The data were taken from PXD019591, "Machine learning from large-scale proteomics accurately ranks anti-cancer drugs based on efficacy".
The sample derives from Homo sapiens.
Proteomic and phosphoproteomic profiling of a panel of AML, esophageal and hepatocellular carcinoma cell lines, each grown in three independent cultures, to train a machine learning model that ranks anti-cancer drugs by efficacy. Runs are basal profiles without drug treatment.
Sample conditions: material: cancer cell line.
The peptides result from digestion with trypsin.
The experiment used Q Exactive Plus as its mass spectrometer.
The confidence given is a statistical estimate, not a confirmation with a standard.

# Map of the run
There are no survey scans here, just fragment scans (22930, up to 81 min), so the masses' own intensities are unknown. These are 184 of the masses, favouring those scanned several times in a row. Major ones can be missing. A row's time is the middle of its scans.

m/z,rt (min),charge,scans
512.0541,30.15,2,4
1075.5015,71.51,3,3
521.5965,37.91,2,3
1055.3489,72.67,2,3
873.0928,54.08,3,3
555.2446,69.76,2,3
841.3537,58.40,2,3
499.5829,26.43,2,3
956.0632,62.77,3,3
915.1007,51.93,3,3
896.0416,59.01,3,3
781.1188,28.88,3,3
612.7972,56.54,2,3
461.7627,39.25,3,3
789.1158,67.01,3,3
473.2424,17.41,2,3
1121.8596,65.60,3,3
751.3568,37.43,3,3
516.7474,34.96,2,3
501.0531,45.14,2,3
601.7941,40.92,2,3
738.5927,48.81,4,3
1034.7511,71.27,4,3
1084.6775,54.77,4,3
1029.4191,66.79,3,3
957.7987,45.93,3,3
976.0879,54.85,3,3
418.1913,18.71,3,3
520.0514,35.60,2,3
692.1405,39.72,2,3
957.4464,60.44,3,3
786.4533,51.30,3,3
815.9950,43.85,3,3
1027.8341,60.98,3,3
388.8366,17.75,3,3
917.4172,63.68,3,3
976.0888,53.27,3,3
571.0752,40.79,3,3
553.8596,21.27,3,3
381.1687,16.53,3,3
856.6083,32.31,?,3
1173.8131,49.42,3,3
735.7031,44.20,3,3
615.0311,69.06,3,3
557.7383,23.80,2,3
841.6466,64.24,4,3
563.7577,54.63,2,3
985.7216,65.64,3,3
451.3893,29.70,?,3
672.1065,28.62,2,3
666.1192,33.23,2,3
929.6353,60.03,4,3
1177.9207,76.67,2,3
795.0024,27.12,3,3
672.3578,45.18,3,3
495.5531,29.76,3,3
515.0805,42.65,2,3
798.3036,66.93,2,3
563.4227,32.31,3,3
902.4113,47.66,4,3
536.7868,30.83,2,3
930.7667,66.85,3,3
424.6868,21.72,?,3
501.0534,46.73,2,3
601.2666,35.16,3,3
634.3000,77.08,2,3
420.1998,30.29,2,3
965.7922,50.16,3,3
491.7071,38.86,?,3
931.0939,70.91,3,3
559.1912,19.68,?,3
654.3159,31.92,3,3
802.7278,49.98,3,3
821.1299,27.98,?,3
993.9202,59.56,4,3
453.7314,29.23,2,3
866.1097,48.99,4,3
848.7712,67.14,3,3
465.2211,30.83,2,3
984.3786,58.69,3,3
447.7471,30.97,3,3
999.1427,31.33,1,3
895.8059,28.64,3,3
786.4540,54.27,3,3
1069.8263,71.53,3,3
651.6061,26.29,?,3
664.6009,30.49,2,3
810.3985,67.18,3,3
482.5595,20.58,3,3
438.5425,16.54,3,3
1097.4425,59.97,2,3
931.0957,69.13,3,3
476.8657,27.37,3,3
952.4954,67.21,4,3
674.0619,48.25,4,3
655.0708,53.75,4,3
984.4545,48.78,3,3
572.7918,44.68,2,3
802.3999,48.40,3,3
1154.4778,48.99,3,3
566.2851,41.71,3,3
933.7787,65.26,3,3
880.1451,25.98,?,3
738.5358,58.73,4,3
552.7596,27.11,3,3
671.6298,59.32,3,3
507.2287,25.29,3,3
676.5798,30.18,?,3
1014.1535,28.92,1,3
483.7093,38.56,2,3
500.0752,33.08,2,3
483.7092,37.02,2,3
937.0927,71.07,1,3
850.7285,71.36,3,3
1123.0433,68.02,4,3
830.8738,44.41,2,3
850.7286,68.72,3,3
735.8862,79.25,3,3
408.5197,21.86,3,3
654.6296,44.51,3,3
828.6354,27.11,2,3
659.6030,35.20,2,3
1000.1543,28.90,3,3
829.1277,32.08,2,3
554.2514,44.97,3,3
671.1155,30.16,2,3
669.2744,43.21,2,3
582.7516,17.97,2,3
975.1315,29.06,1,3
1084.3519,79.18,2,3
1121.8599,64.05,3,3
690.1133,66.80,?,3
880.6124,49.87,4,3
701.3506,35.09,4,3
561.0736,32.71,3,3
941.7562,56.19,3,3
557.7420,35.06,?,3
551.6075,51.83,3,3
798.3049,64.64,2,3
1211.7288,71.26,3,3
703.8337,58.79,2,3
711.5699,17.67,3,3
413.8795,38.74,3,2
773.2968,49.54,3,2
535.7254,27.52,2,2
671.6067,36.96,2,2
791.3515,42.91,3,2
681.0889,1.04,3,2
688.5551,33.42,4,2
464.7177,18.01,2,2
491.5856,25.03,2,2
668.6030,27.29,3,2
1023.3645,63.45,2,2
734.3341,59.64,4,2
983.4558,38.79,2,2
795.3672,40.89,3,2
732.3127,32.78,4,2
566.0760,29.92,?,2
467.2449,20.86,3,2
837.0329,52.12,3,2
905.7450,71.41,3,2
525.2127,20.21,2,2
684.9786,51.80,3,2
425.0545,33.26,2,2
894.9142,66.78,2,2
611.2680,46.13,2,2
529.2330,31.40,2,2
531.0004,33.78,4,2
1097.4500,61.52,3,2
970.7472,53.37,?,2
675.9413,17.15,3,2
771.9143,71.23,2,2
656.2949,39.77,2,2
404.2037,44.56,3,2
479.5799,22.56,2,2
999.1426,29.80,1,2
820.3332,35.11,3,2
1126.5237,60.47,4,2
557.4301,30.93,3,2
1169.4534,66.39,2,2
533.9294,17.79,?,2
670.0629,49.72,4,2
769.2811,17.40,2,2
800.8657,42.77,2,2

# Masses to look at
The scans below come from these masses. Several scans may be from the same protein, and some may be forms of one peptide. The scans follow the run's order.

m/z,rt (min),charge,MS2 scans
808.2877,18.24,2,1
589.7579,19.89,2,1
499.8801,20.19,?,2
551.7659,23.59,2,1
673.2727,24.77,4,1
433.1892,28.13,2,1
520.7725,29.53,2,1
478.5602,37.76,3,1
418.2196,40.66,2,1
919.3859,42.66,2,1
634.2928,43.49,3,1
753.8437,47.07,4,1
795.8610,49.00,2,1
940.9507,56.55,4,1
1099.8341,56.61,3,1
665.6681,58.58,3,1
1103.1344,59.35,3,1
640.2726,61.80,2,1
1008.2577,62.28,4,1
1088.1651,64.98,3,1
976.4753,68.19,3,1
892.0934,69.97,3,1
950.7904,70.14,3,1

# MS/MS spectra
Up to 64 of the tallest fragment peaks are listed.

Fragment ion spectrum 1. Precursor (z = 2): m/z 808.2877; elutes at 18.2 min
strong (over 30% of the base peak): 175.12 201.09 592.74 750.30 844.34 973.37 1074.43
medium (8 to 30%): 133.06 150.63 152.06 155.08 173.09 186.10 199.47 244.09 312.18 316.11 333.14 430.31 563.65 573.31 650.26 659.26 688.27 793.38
Top candidate: AEDQTESS(ph)C(cam)ESHR
Assignment confidence: 75%
Other possibilities: AEDQTES(ph)SC(cam)ESHR (prob. 15%); AEDQTESSC(cam)ES(ph)HR (prob. 5%)
Ions assigned for the first candidate:
ion	m/z
y1	175.12
y2	312.18
y5	688.27
b2	201.09
b3	316.11
y7-H3PO4	844.34
y8-H3PO4	973.37
y9-H3PO4	1074.43
y11-H3PO4++	659.26
a2	173.09
internal DQ	244.09

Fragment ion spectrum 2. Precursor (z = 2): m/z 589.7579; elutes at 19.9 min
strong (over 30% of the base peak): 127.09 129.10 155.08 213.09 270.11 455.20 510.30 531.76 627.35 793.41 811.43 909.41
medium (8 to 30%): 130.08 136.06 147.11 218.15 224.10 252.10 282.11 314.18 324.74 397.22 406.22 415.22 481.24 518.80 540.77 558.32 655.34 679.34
Top candidate: GPDPSS(ph)PDKAK
Assignment confidence: 98%
Other possibilities: n/a
Ions assigned:
ion	m/z
y1	147.11
y2	218.15
y5	558.32
y8	909.41
y8++	455.20
b2	155.08
b3	270.11
y1-H2O	129.10
y1-NH3	130.08
y6-H3PO4	627.35
y6-H3PO4++	314.18
y8-H3PO4	811.43
y8-H3PO4++	406.22
b3-H2O	252.10
a2	127.09
p-H3PO4++	540.77
internal PD	213.09

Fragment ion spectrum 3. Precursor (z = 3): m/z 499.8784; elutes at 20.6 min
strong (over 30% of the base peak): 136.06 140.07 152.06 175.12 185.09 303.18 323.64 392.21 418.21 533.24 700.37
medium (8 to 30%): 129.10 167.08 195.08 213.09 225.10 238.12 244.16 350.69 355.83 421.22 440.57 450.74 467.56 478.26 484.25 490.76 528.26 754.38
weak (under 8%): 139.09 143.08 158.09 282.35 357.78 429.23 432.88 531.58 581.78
Top candidate: ETDSPST(ph)PGKDQR
Assignment confidence: 90%
Other possibilities: ETDSPS(ph)TPGKDQR (prob. 5%)
Ions assigned for the first candidate:
ion	m/z
y1	175.12
y2	303.18
y3	418.21
y6	700.37
y6++	350.69
y9++	533.24
y1-NH3	158.09
y7-H3PO4++	392.21
y9-H3PO4++	484.25
b2-H2O	213.09
internal SP-H2O	167.08
internal SP	185.09

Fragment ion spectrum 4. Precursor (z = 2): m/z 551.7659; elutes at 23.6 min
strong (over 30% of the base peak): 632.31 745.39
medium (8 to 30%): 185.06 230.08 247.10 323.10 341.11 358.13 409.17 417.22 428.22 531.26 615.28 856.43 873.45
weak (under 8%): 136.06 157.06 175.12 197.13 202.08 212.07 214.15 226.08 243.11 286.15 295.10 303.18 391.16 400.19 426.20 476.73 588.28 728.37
Top candidate: unassigned

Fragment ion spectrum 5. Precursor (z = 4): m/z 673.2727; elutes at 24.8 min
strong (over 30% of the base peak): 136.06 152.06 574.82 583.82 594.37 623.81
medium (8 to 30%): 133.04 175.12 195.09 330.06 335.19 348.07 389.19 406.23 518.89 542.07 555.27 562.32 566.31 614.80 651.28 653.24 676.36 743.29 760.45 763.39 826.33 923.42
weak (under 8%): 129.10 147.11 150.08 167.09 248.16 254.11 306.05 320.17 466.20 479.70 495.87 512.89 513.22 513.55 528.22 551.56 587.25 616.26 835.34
Top candidate: HGPSSSHMHNTGADS(ph)PSC(cam)SNGVASTK
Assignment confidence: 98%
Other possibilities: n/a
Ions assigned:
ion	m/z
y1	147.11
y2	248.16
y3	335.19
y4	406.23
y6	562.32
y7	676.36
y8	763.39
y9	923.42
b2	195.09
b5	466.20
b9++	479.70
b11++	587.25
b13++	651.28
y1-H2O	129.10
b15-H3PO4++	743.29
b17-H3PO4++	835.34
imm(C(cam))	133.04

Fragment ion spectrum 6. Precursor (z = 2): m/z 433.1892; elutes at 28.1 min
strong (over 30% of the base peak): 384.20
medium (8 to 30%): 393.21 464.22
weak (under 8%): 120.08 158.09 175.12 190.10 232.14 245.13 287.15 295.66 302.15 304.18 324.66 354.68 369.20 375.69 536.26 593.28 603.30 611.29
Top candidate: unknown

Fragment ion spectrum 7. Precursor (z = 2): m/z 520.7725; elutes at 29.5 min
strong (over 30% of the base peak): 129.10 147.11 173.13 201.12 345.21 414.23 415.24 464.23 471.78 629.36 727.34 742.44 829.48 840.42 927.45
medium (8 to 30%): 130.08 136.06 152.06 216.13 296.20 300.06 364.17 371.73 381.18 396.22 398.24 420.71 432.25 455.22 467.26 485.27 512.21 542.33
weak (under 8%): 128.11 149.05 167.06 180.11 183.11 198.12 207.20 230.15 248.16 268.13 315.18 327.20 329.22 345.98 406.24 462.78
Top candidate: ISLSKS(ph)PTK
Assignment confidence: 99%
Other possibilities: n/a
Ions assigned:
ion	m/z
y1	147.11
y2	248.16
y3	345.21
y4	512.21
y6	727.34
y6++	364.17
y7	840.42
y7++	420.71
y8	927.45
y8++	464.23
b2	201.12
y1-H2O	129.10
y1-NH3	130.08
y2-H2O	230.15
y3-H2O	327.20
y4-H3PO4	414.23
y5-H3PO4	542.33
y6-H3PO4	629.36
y6-H3PO4++	315.18
y7-H3PO4	742.44
y7-H3PO4++	371.73
y8-H3PO4	829.48
y8-H3PO4++	415.24
y8-H2O++	455.22
b2-H2O	183.11
b3-H2O	296.20
a2	173.13
p-H3PO4++	471.78
internal SK-H2O	198.12
internal SK	216.13
internal LSK	329.22

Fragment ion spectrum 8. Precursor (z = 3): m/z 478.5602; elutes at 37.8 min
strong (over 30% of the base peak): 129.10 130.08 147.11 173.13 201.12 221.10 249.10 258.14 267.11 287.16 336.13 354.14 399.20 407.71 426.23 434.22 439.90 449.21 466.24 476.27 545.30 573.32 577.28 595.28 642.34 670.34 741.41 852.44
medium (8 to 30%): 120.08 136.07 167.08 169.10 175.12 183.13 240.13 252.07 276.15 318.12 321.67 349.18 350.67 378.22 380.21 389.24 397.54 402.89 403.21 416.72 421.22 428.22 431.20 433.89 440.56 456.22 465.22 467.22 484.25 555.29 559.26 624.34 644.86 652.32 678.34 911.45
Top candidate: EHSLQVS(ph)PSLEK
Assignment confidence: 99%
Other possibilities: n/a
Ions assigned:
ion	m/z
y1	147.11
y2	276.15
y3	389.24
y4	476.27
y5	573.32
y5++	287.16
b2	267.11
b3	354.14
b4	467.22
b5	595.28
y1-H2O	129.10
y1-NH3	130.08
y2-H2O	258.14
y6-H3PO4	642.34
y6-H3PO4++	321.67
y7-H3PO4	741.41
b2-H2O	249.10
b3-H2O	336.13
b4-H2O	449.21
b5-H2O	577.28
internal SL-CO	173.13
internal SL	201.12
internal HSLQ	466.24

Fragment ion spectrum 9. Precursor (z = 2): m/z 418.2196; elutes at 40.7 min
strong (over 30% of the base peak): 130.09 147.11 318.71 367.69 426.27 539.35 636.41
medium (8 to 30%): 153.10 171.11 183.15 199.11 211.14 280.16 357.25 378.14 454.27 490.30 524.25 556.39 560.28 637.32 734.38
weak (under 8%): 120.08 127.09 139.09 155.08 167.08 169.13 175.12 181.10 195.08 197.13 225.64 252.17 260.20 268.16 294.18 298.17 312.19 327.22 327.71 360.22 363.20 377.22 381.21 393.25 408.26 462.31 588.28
Top candidate: TPIS(ph)PLK
Assignment confidence: 95%
Other possibilities: n/a
Ions assigned:
ion	m/z
y1	147.11
y2	260.20
y3	357.25
y4	524.25
y6	734.38
y6++	367.69
b2	199.11
b3	312.19
y1-NH3	130.09
y4-H3PO4	426.27
y5-H3PO4	539.35
y6-H3PO4	636.41
y6-H3PO4++	318.71
b2-H2O	181.10
b3-H2O	294.18
b4-H3PO4	381.21
a2	171.11
internal PI-CO	183.15
internal PI	211.14
internal PIS(ph)	378.14
internal PIS(ph)PL	588.28

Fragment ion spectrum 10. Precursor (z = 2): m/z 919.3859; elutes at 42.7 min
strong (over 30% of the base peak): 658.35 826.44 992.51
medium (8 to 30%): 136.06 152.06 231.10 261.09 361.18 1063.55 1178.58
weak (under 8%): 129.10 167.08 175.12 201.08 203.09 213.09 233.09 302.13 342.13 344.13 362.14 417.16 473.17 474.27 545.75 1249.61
Top candidate: METEADAPS(ph)PAPSLGER
Assignment confidence: 99%
Other possibilities: n/a
Ions assigned:
ion	m/z
y1	175.12
y3	361.18
y4	474.27
y6	658.35
y8	826.44
y10++	545.75
b2	261.09
b3	362.14
y10-H3PO4	992.51
y11-H3PO4	1063.55
y12-H3PO4	1178.58
y13-H3PO4	1249.61
b3-H2O	344.13
b4-H2O	473.17
a2	233.09
internal ET-H2O	213.09
internal ET	231.10
internal TEA	302.13
internal TEAD	417.16

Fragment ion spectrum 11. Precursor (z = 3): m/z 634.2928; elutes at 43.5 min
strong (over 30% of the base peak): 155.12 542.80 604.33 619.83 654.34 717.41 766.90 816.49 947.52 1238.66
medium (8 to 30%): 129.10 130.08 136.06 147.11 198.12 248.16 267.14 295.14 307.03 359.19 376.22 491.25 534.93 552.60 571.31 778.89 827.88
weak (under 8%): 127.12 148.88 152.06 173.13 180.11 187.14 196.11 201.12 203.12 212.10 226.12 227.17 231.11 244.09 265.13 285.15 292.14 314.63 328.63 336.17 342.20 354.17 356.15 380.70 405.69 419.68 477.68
Top candidate: ISS(ph)KS(ph)PGHMVILDQTK
Assignment confidence: 85%
Other possibilities: IS(ph)SKS(ph)PGHMVILDQTK (prob. 15%)
Ions assigned for the first candidate:
ion	m/z
y1	147.11
y2	248.16
y3	376.22
y4	491.25
y5	604.33
y6	717.41
y7	816.49
y8	947.52
y9++	542.80
y10++	571.31
y11	1238.66
y11++	619.83
b2	201.12
b8++	477.68
y1-H2O	129.10
y1-NH3	130.08
y3-NH3	359.19
y12-H3PO4++	654.34
a2	173.13
internal MV-CO	203.12
internal IL	227.17
internal MV	231.11
internal DQ	244.09
internal PGH	292.14
internal ILD	342.20

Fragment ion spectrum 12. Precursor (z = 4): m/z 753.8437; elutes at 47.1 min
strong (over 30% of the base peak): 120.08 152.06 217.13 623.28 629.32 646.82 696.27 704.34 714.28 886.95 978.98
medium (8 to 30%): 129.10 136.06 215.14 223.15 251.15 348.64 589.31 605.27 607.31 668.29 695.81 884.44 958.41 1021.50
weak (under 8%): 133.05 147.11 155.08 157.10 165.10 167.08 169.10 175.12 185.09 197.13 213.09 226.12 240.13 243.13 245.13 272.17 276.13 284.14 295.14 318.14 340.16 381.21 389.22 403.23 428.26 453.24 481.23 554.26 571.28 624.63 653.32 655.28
Top candidate: HISESC(cam)PFPSPGGQLAEVHSVS(ph)PEQGAK
Assignment confidence: 65%
Other possibilities: HISESC(cam)PFPSPGGQLAEVHS(ph)VSPEQGAK (prob. 25%)
Ions assigned for the first candidate:
ion	m/z
y1	147.11
y4	403.23
y6	629.32
b2	251.15
b5	554.26
b6	714.28
b8	958.41
y1-H2O	129.10
y9-H3PO4	884.44
y10-H3PO4	1021.50
y18-H3PO4++	886.95
y20-H3PO4++	978.98
b6-H2O	696.27
b6-H2O++	348.64
b13-H2O++	668.29
a2	223.15
internal PG	155.08
internal PS-CO	157.10
internal PS-H2O	167.08
internal PS	185.09
internal PF-CO	217.13
internal PF	245.13
internal PGGQ	340.16
imm(F)	120.08

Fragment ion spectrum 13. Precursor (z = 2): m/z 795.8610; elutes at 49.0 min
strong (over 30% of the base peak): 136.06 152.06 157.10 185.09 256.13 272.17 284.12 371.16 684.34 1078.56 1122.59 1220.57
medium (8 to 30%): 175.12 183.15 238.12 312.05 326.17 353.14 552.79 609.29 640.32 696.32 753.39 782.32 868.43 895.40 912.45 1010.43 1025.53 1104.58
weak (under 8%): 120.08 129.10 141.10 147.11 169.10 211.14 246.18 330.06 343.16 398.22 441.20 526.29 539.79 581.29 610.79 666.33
Top candidate: SPADPIDLGGQTS(ph)PR
Assignment confidence: 95%
Other possibilities: n/a
Ions assigned:
ion	m/z
y1	175.12
y2	272.17
y7	782.32
y8	895.40
y9	1010.43
y11	1220.57
y11++	610.79
b2	185.09
b3	256.13
b4	371.16
b6	581.29
b7	696.32
y7-H3PO4	684.34
y9-H3PO4	912.45
y10-H3PO4	1025.53
y11-H3PO4	1122.59
b3-H2O	238.12
b4-H2O	353.14
a2	157.10
a4	343.16
internal PA-CO	141.10
internal PA	169.10
internal PI-CO	183.15
internal PI	211.14
internal PAD	284.12
internal DPI	326.17
internal DPID	441.20

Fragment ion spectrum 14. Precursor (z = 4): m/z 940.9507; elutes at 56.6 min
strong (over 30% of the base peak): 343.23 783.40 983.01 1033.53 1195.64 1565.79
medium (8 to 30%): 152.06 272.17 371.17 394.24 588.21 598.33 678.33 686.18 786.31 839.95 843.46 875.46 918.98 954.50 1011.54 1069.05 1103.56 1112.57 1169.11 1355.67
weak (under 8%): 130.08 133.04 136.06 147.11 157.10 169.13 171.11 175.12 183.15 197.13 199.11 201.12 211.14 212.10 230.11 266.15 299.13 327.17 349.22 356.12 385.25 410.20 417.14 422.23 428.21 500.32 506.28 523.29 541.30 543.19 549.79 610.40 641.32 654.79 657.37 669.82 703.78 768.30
Top candidate: TMS(ph)DGNPTPTGATIISATGASALPLC(cam)PSPAPHSHLPR
Assignment confidence: 60%
Other possibilities: T(ph)MSDGNPTPTGATIISATGASALPLC(cam)PSPAPHSHLPR (prob. 35%)
Ions assigned for the first candidate:
ion	m/z
y1	175.12
y2	272.17
y3	385.25
y7	843.46
y7++	422.23
y9	1011.54
y9++	506.28
y10++	549.79
y11	1195.64
y12	1355.67
y12++	678.33
y14	1565.79
y14++	783.40
y15++	839.95
y16++	875.46
y17++	918.98
y18++	954.50
y19++	983.01
y20++	1033.53
y21++	1069.05
y22++	1112.57
y23++	1169.11
b6	686.18
y12-NH3++	669.82
y22-H2O++	1103.56
b4-H3PO4	417.14
b6-H3PO4	588.21
b8-H3PO4	786.31
internal PT-CO	171.11
internal LP-CO	183.15
internal PT	199.11
internal IS	201.12
internal LP	211.14
internal NP	212.10
internal TGA	230.11
internal PAP	266.15
internal PTGA	327.17
internal PLC(cam)	371.17
internal NPTP	410.20
internal PTGAT	428.21
internal PTGATI	541.30
imm(C(cam))	133.04

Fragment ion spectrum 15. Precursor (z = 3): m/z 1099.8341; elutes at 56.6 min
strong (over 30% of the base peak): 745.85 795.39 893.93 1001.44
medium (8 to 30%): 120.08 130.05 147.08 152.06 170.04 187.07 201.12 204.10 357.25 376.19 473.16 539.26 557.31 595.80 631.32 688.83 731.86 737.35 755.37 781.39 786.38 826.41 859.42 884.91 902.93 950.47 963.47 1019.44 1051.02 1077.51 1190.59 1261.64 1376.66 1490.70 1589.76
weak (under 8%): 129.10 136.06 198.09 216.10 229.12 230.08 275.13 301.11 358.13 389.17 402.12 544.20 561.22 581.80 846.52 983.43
Top candidate: DLFLEHAHNLADNVQSISTENTTADGDNAGQ
Assignment confidence: 99%
Other possibilities: n/a
Ions assigned:
ion	m/z
y1	147.08
y2	204.10
y3	275.13
y4	389.17
y6	561.22
b2	229.12
b3	376.19
b6	755.37
b7	826.41
b8	963.47
b9	1077.51
b9++	539.26
b10	1190.59
b10++	595.80
b11	1261.64
b11++	631.32
b12	1376.66
b12++	688.83
b13	1490.70
b13++	745.85
b14	1589.76
b14++	795.39
b15++	859.42
b16++	902.93
y1-NH3	130.05
y2-NH3	187.07
y6-NH3	544.20
b14-H2O++	786.38
b16-H2O++	893.93
b17-H2O++	950.47
a2	201.12
internal QS-H2O	198.09
internal QS	216.10
internal DN	230.08
internal ADN	301.11
internal GDNA	358.13
internal DGDN	402.12
imm(F)	120.08

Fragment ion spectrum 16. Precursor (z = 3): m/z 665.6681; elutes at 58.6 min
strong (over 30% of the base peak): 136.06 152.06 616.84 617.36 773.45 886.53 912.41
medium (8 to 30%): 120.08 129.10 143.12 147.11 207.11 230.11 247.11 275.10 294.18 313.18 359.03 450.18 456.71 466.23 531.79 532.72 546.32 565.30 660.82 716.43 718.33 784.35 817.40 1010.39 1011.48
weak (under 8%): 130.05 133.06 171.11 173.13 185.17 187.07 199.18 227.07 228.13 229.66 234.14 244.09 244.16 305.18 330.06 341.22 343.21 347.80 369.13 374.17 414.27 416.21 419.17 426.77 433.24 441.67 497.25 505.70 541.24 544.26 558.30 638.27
Top candidate: S(ph)NSRLEDQVIGVALQASK
Assignment confidence: 75%
Other possibilities: SNS(ph)RLEDQVIGVALQASK (prob. 25%)
Ions assigned for the first candidate:
ion	m/z
y1	147.11
y2	234.14
y3	305.18
y4	433.24
y5	546.32
y6	617.36
y7	716.43
y8	773.45
y9	886.53
b5	638.27
b7++	441.67
b8	1010.39
b8++	505.70
y1-H2O	129.10
y4-NH3	416.21
b7-H3PO4	784.35
b8-H3PO4	912.41
b8-H3PO4++	456.71
b9-H3PO4	1011.48
internal IG-CO	143.12
internal IG	171.11
internal QV	228.13
internal DQ	244.09
internal ALQ	313.18
internal QVI	341.22

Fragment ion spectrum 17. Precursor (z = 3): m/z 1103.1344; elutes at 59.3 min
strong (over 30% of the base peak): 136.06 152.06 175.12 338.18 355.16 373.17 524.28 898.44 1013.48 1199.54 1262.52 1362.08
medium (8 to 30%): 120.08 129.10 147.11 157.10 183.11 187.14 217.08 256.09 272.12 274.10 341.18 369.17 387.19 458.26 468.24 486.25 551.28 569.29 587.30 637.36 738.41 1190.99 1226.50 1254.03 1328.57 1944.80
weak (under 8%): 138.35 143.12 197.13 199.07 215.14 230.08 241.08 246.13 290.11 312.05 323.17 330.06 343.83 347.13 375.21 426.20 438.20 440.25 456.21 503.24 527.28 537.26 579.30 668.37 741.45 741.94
Top candidate: VGDTITVAAWNHSAS(ph)MEEEGEDC(cam)TLSVYR
Assignment confidence: 70%
Other possibilities: VGDTITVAAWNHS(ph)ASMEEEGEDC(cam)TLSVYR (prob. 25%)
Ions assigned for the first candidate:
ion	m/z
y1	175.12
y2	338.18
y4	524.28
y5	637.36
y6	738.41
y7	898.44
y8	1013.48
y10	1199.54
y11	1328.57
b2	157.10
b3	272.12
b4	373.17
b5	486.25
b6	587.30
y17-H3PO4	1944.80
y22-H3PO4++	1262.52
b4-H2O	355.16
b5-H2O	468.24
b6-H2O	569.29
a2	129.10
a5	458.26
internal TI-CO	187.14
internal TI-H2O	197.13
internal DT-H2O	199.07
internal TI	215.14
internal DT	217.08
internal GDT-H2O	256.09
internal GDT	274.10
internal GDTI	387.19

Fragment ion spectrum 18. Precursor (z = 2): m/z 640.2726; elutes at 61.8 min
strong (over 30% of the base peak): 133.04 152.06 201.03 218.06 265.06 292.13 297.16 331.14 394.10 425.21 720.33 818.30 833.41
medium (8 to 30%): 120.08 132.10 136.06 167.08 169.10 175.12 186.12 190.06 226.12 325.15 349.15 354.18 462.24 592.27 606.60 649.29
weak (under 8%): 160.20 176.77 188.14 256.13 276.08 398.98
Top candidate: S(ph)PEPAQGALGC(cam)L
Assignment confidence: 99%
Other possibilities: n/a
Ions assigned:
ion	m/z
y1	132.10
y2	292.13
y3	349.15
y4	462.24
b2	265.06
b3	394.10
b8	818.30
y3-H2O	331.14
b2-H3PO4	167.08
b6-H3PO4	592.27
b7-H3PO4	649.29
b8-H3PO4	720.33
b9-H3PO4	833.41
internal PA	169.10
internal GC(cam)-CO	190.06
internal GC(cam)	218.06
internal PAQ	297.16
internal PAQG	354.18
internal PAQGA	425.21
imm(C(cam))	133.04

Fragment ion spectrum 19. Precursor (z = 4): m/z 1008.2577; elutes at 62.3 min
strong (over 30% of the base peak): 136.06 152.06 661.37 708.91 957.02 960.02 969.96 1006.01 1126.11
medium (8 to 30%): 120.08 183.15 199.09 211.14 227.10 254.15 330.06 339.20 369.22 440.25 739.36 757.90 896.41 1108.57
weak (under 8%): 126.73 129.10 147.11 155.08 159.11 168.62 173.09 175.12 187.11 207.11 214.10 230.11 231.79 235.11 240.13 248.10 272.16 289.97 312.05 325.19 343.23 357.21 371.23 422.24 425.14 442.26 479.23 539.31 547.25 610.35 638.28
Top candidate: ATVVASVVDQDSFSGFAPLQPQAAEPPPRPKT(ph)PEIFR
Assignment confidence: 90%
Other possibilities: n/a
Ions assigned:
ion	m/z
y1	175.12
y5	661.37
y12++	757.90
y17++	1006.01
b2	173.09
b3	272.16
b4	371.23
b5	442.26
y12-H3PO4++	708.91
y17-H3PO4++	957.02
y20-H3PO4++	1126.11
b2-H2O	155.08
b3-H2O	254.15
b7-H2O	610.35
a4	343.23
internal SV-CO	159.11
internal PL-CO	183.15
internal SV	187.11
internal SF-CO	207.11
internal PL	211.14
internal EP	227.10
internal SF	235.11
internal PLQ	339.20
imm(F)	120.08

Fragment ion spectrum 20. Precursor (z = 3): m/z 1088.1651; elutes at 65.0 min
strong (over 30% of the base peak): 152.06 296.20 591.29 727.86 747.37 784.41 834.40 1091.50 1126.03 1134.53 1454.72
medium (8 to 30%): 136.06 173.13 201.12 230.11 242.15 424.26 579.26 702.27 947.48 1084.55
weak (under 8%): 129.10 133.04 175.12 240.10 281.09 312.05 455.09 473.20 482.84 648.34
Top candidate: SLLQSEQQPS(ph)WTDDLPLC(cam)HLSGVGSASNR
Assignment confidence: 60%
Other possibilities: SLLQSEQQPSWT(ph)DDLPLC(cam)HLSGVGSASNR (prob. 25%)
Ions assigned for the first candidate:
ion	m/z
y1	175.12
y6	591.29
y8	747.37
y9	834.40
y10	947.48
y11	1084.55
y14	1454.72
y14++	727.86
y15++	784.41
b2	201.12
y21-H3PO4++	1126.03
b3-H2O	296.20
b4-H2O	424.26
a2	173.13
internal LQ	242.15
internal QSEQ	473.20
imm(C(cam))	133.04

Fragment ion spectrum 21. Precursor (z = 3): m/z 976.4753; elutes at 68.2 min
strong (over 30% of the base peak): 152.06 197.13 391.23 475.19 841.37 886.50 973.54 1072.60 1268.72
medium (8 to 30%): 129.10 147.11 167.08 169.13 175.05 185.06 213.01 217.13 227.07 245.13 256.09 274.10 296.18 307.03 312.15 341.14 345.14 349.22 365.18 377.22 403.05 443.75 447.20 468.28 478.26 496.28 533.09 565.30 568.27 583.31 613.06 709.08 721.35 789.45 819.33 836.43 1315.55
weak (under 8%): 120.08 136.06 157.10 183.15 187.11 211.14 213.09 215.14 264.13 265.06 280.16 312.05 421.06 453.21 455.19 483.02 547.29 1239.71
Top candidate: DSAAPS(ph)PIPGADNLSADPVVSPPTSIPFK
Assignment confidence: 90%
Other possibilities: n/a
Ions assigned:
ion	m/z
y1	147.11
y3	391.23
y5++	296.18
y7	789.45
y8	886.50
y8++	443.75
y9	973.54
y10	1072.60
y12	1268.72
b3	274.10
b4	345.14
b8	819.33
y1-H2O	129.10
y9-H2O++	478.26
b3-H2O	256.09
b8-H3PO4	721.35
internal PV-CO	169.13
internal PI-CO	183.15
internal VS	187.11
internal PV	197.13
internal PI	211.14
internal DP	213.09
internal PF-CO	217.13
internal PF	245.13
internal PS(ph)	265.06
internal DPV	312.15
internal PGAD	341.14
internal PGADN	455.19
internal PS(ph)PI	475.19
internal PPTSI	496.28
internal PGADNL	568.27
imm(F)	120.08

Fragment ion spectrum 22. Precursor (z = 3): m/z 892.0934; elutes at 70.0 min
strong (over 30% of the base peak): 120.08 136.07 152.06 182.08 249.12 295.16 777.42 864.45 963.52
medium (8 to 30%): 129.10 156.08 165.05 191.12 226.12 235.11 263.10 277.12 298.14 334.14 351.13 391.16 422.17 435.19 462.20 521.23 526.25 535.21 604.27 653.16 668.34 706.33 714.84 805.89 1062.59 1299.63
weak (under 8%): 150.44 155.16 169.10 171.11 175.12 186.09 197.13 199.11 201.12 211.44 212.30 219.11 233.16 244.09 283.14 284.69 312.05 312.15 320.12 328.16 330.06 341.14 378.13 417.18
Top candidate: FENAAAGNKPEAVEVTFADFDGVLY
Assignment confidence: 90%
Other possibilities: n/a
Ions assigned:
ion	m/z
y1	182.08
y2	295.16
b2	277.12
b3	391.16
b4	462.20
b6	604.27
b13	1299.63
b14++	714.84
b14-NH3++	706.33
b16-H2O++	805.89
a2	249.12
internal PEA	298.14
internal FDG	320.12
internal NAAA	328.16
internal FAD	334.14
internal DFD	378.13
internal PEAVE	526.25
imm(F)	120.08

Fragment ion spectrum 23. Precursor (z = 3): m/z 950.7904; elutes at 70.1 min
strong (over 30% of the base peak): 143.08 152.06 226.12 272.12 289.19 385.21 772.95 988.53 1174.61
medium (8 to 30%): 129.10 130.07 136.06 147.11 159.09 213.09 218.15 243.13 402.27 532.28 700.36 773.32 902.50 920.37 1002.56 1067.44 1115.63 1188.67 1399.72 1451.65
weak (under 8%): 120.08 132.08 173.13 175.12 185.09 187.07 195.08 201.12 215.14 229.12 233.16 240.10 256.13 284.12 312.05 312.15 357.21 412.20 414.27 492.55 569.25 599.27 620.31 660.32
Top candidate: (carb)-VELFFKDDANNDPQWSEEQLIAAK
Assignment confidence: 40%
Other possibilities: n/a
Ions assigned:
ion	m/z
y1	147.11
y2	218.15
y3	289.19
y4	402.27
y9	988.53
y10	1174.61
y12	1399.72
y12++	700.36
b1	143.08
b2	272.12
b3	385.21
b4	532.28
b12	1451.65
y1-H2O	129.10
y2-NH3	201.12
a3	357.21
internal DP-CO	185.09
internal DA	187.07
internal DP	213.09
internal EL-CO	215.14
internal PQ	226.12
internal EL	243.13
internal PQW	412.20
imm(F)	120.08
imm(W)	159.09

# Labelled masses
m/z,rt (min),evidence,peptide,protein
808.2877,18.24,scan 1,AEDQTESS(ph)C(cam)ESHR (site uncertain),MMTAG2
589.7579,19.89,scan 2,GPDPSS(ph)PDKAK,TNRC18
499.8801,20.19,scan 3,ETDSPST(ph)PGKDQR (site uncertain),RAI1
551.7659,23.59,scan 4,no label,-
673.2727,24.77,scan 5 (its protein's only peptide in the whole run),HGPSSSHMHNTGADS(ph)PSC(cam)SNGVASTK,RANBP10 (rests on one peptide)
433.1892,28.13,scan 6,no label,-
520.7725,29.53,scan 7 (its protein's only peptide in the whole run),ISLSKS(ph)PTK,ZNF326 (rests on one peptide)
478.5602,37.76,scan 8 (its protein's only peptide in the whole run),EHSLQVS(ph)PSLEK,KIF20A (rests on one peptide)
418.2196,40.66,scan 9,TPIS(ph)PLK,ANLN (or a close relative)
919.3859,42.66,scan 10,METEADAPS(ph)PAPSLGER,CHD3
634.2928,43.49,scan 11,ISS(ph)KS(ph)PGHMVILDQTK (site uncertain),SLTM
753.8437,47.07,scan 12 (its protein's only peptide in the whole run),HISESC(cam)PFPSPGGQLAEVHSVS(ph)PEQGAK (site uncertain),DDX59 (rests on one peptide)
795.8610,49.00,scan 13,SPADPIDLGGQTS(ph)PR,SORBS3
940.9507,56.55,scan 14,TMS(ph)DGNPTPTGATIISATGASALPLC(cam)PSPAPHSHLPR (site uncertain),MAP3K21
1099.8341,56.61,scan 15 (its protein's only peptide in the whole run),DLFLEHAHNLADNVQSISTENTTADGDNAGQ,CEBPG (rests on one peptide)
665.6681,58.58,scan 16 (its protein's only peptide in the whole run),S(ph)NSRLEDQVIGVALQASK (site uncertain),QSER1 (rests on one peptide)
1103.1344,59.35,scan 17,VGDTITVAAWNHSAS(ph)MEEEGEDC(cam)TLSVYR (site uncertain),LUZP1
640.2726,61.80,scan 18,S(ph)PEPAQGALGC(cam)L,HLX
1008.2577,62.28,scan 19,ATVVASVVDQDSFSGFAPLQPQAAEPPPRPKT(ph)PEIFR,NCF2
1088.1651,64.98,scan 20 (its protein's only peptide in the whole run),SLLQSEQQPS(ph)WTDDLPLC(cam)HLSGVGSASNR (site uncertain),TAB1 (rests on one peptide)
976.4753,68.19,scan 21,DSAAPS(ph)PIPGADNLSADPVVSPPTSIPFK,FKBP15
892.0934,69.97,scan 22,FENAAAGNKPEAVEVTFADFDGVLY,ARPC2
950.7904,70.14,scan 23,(carb)-VELFFKDDANNDPQWSEEQLIAAK (only a guess),"PAICS, if the peptide is right"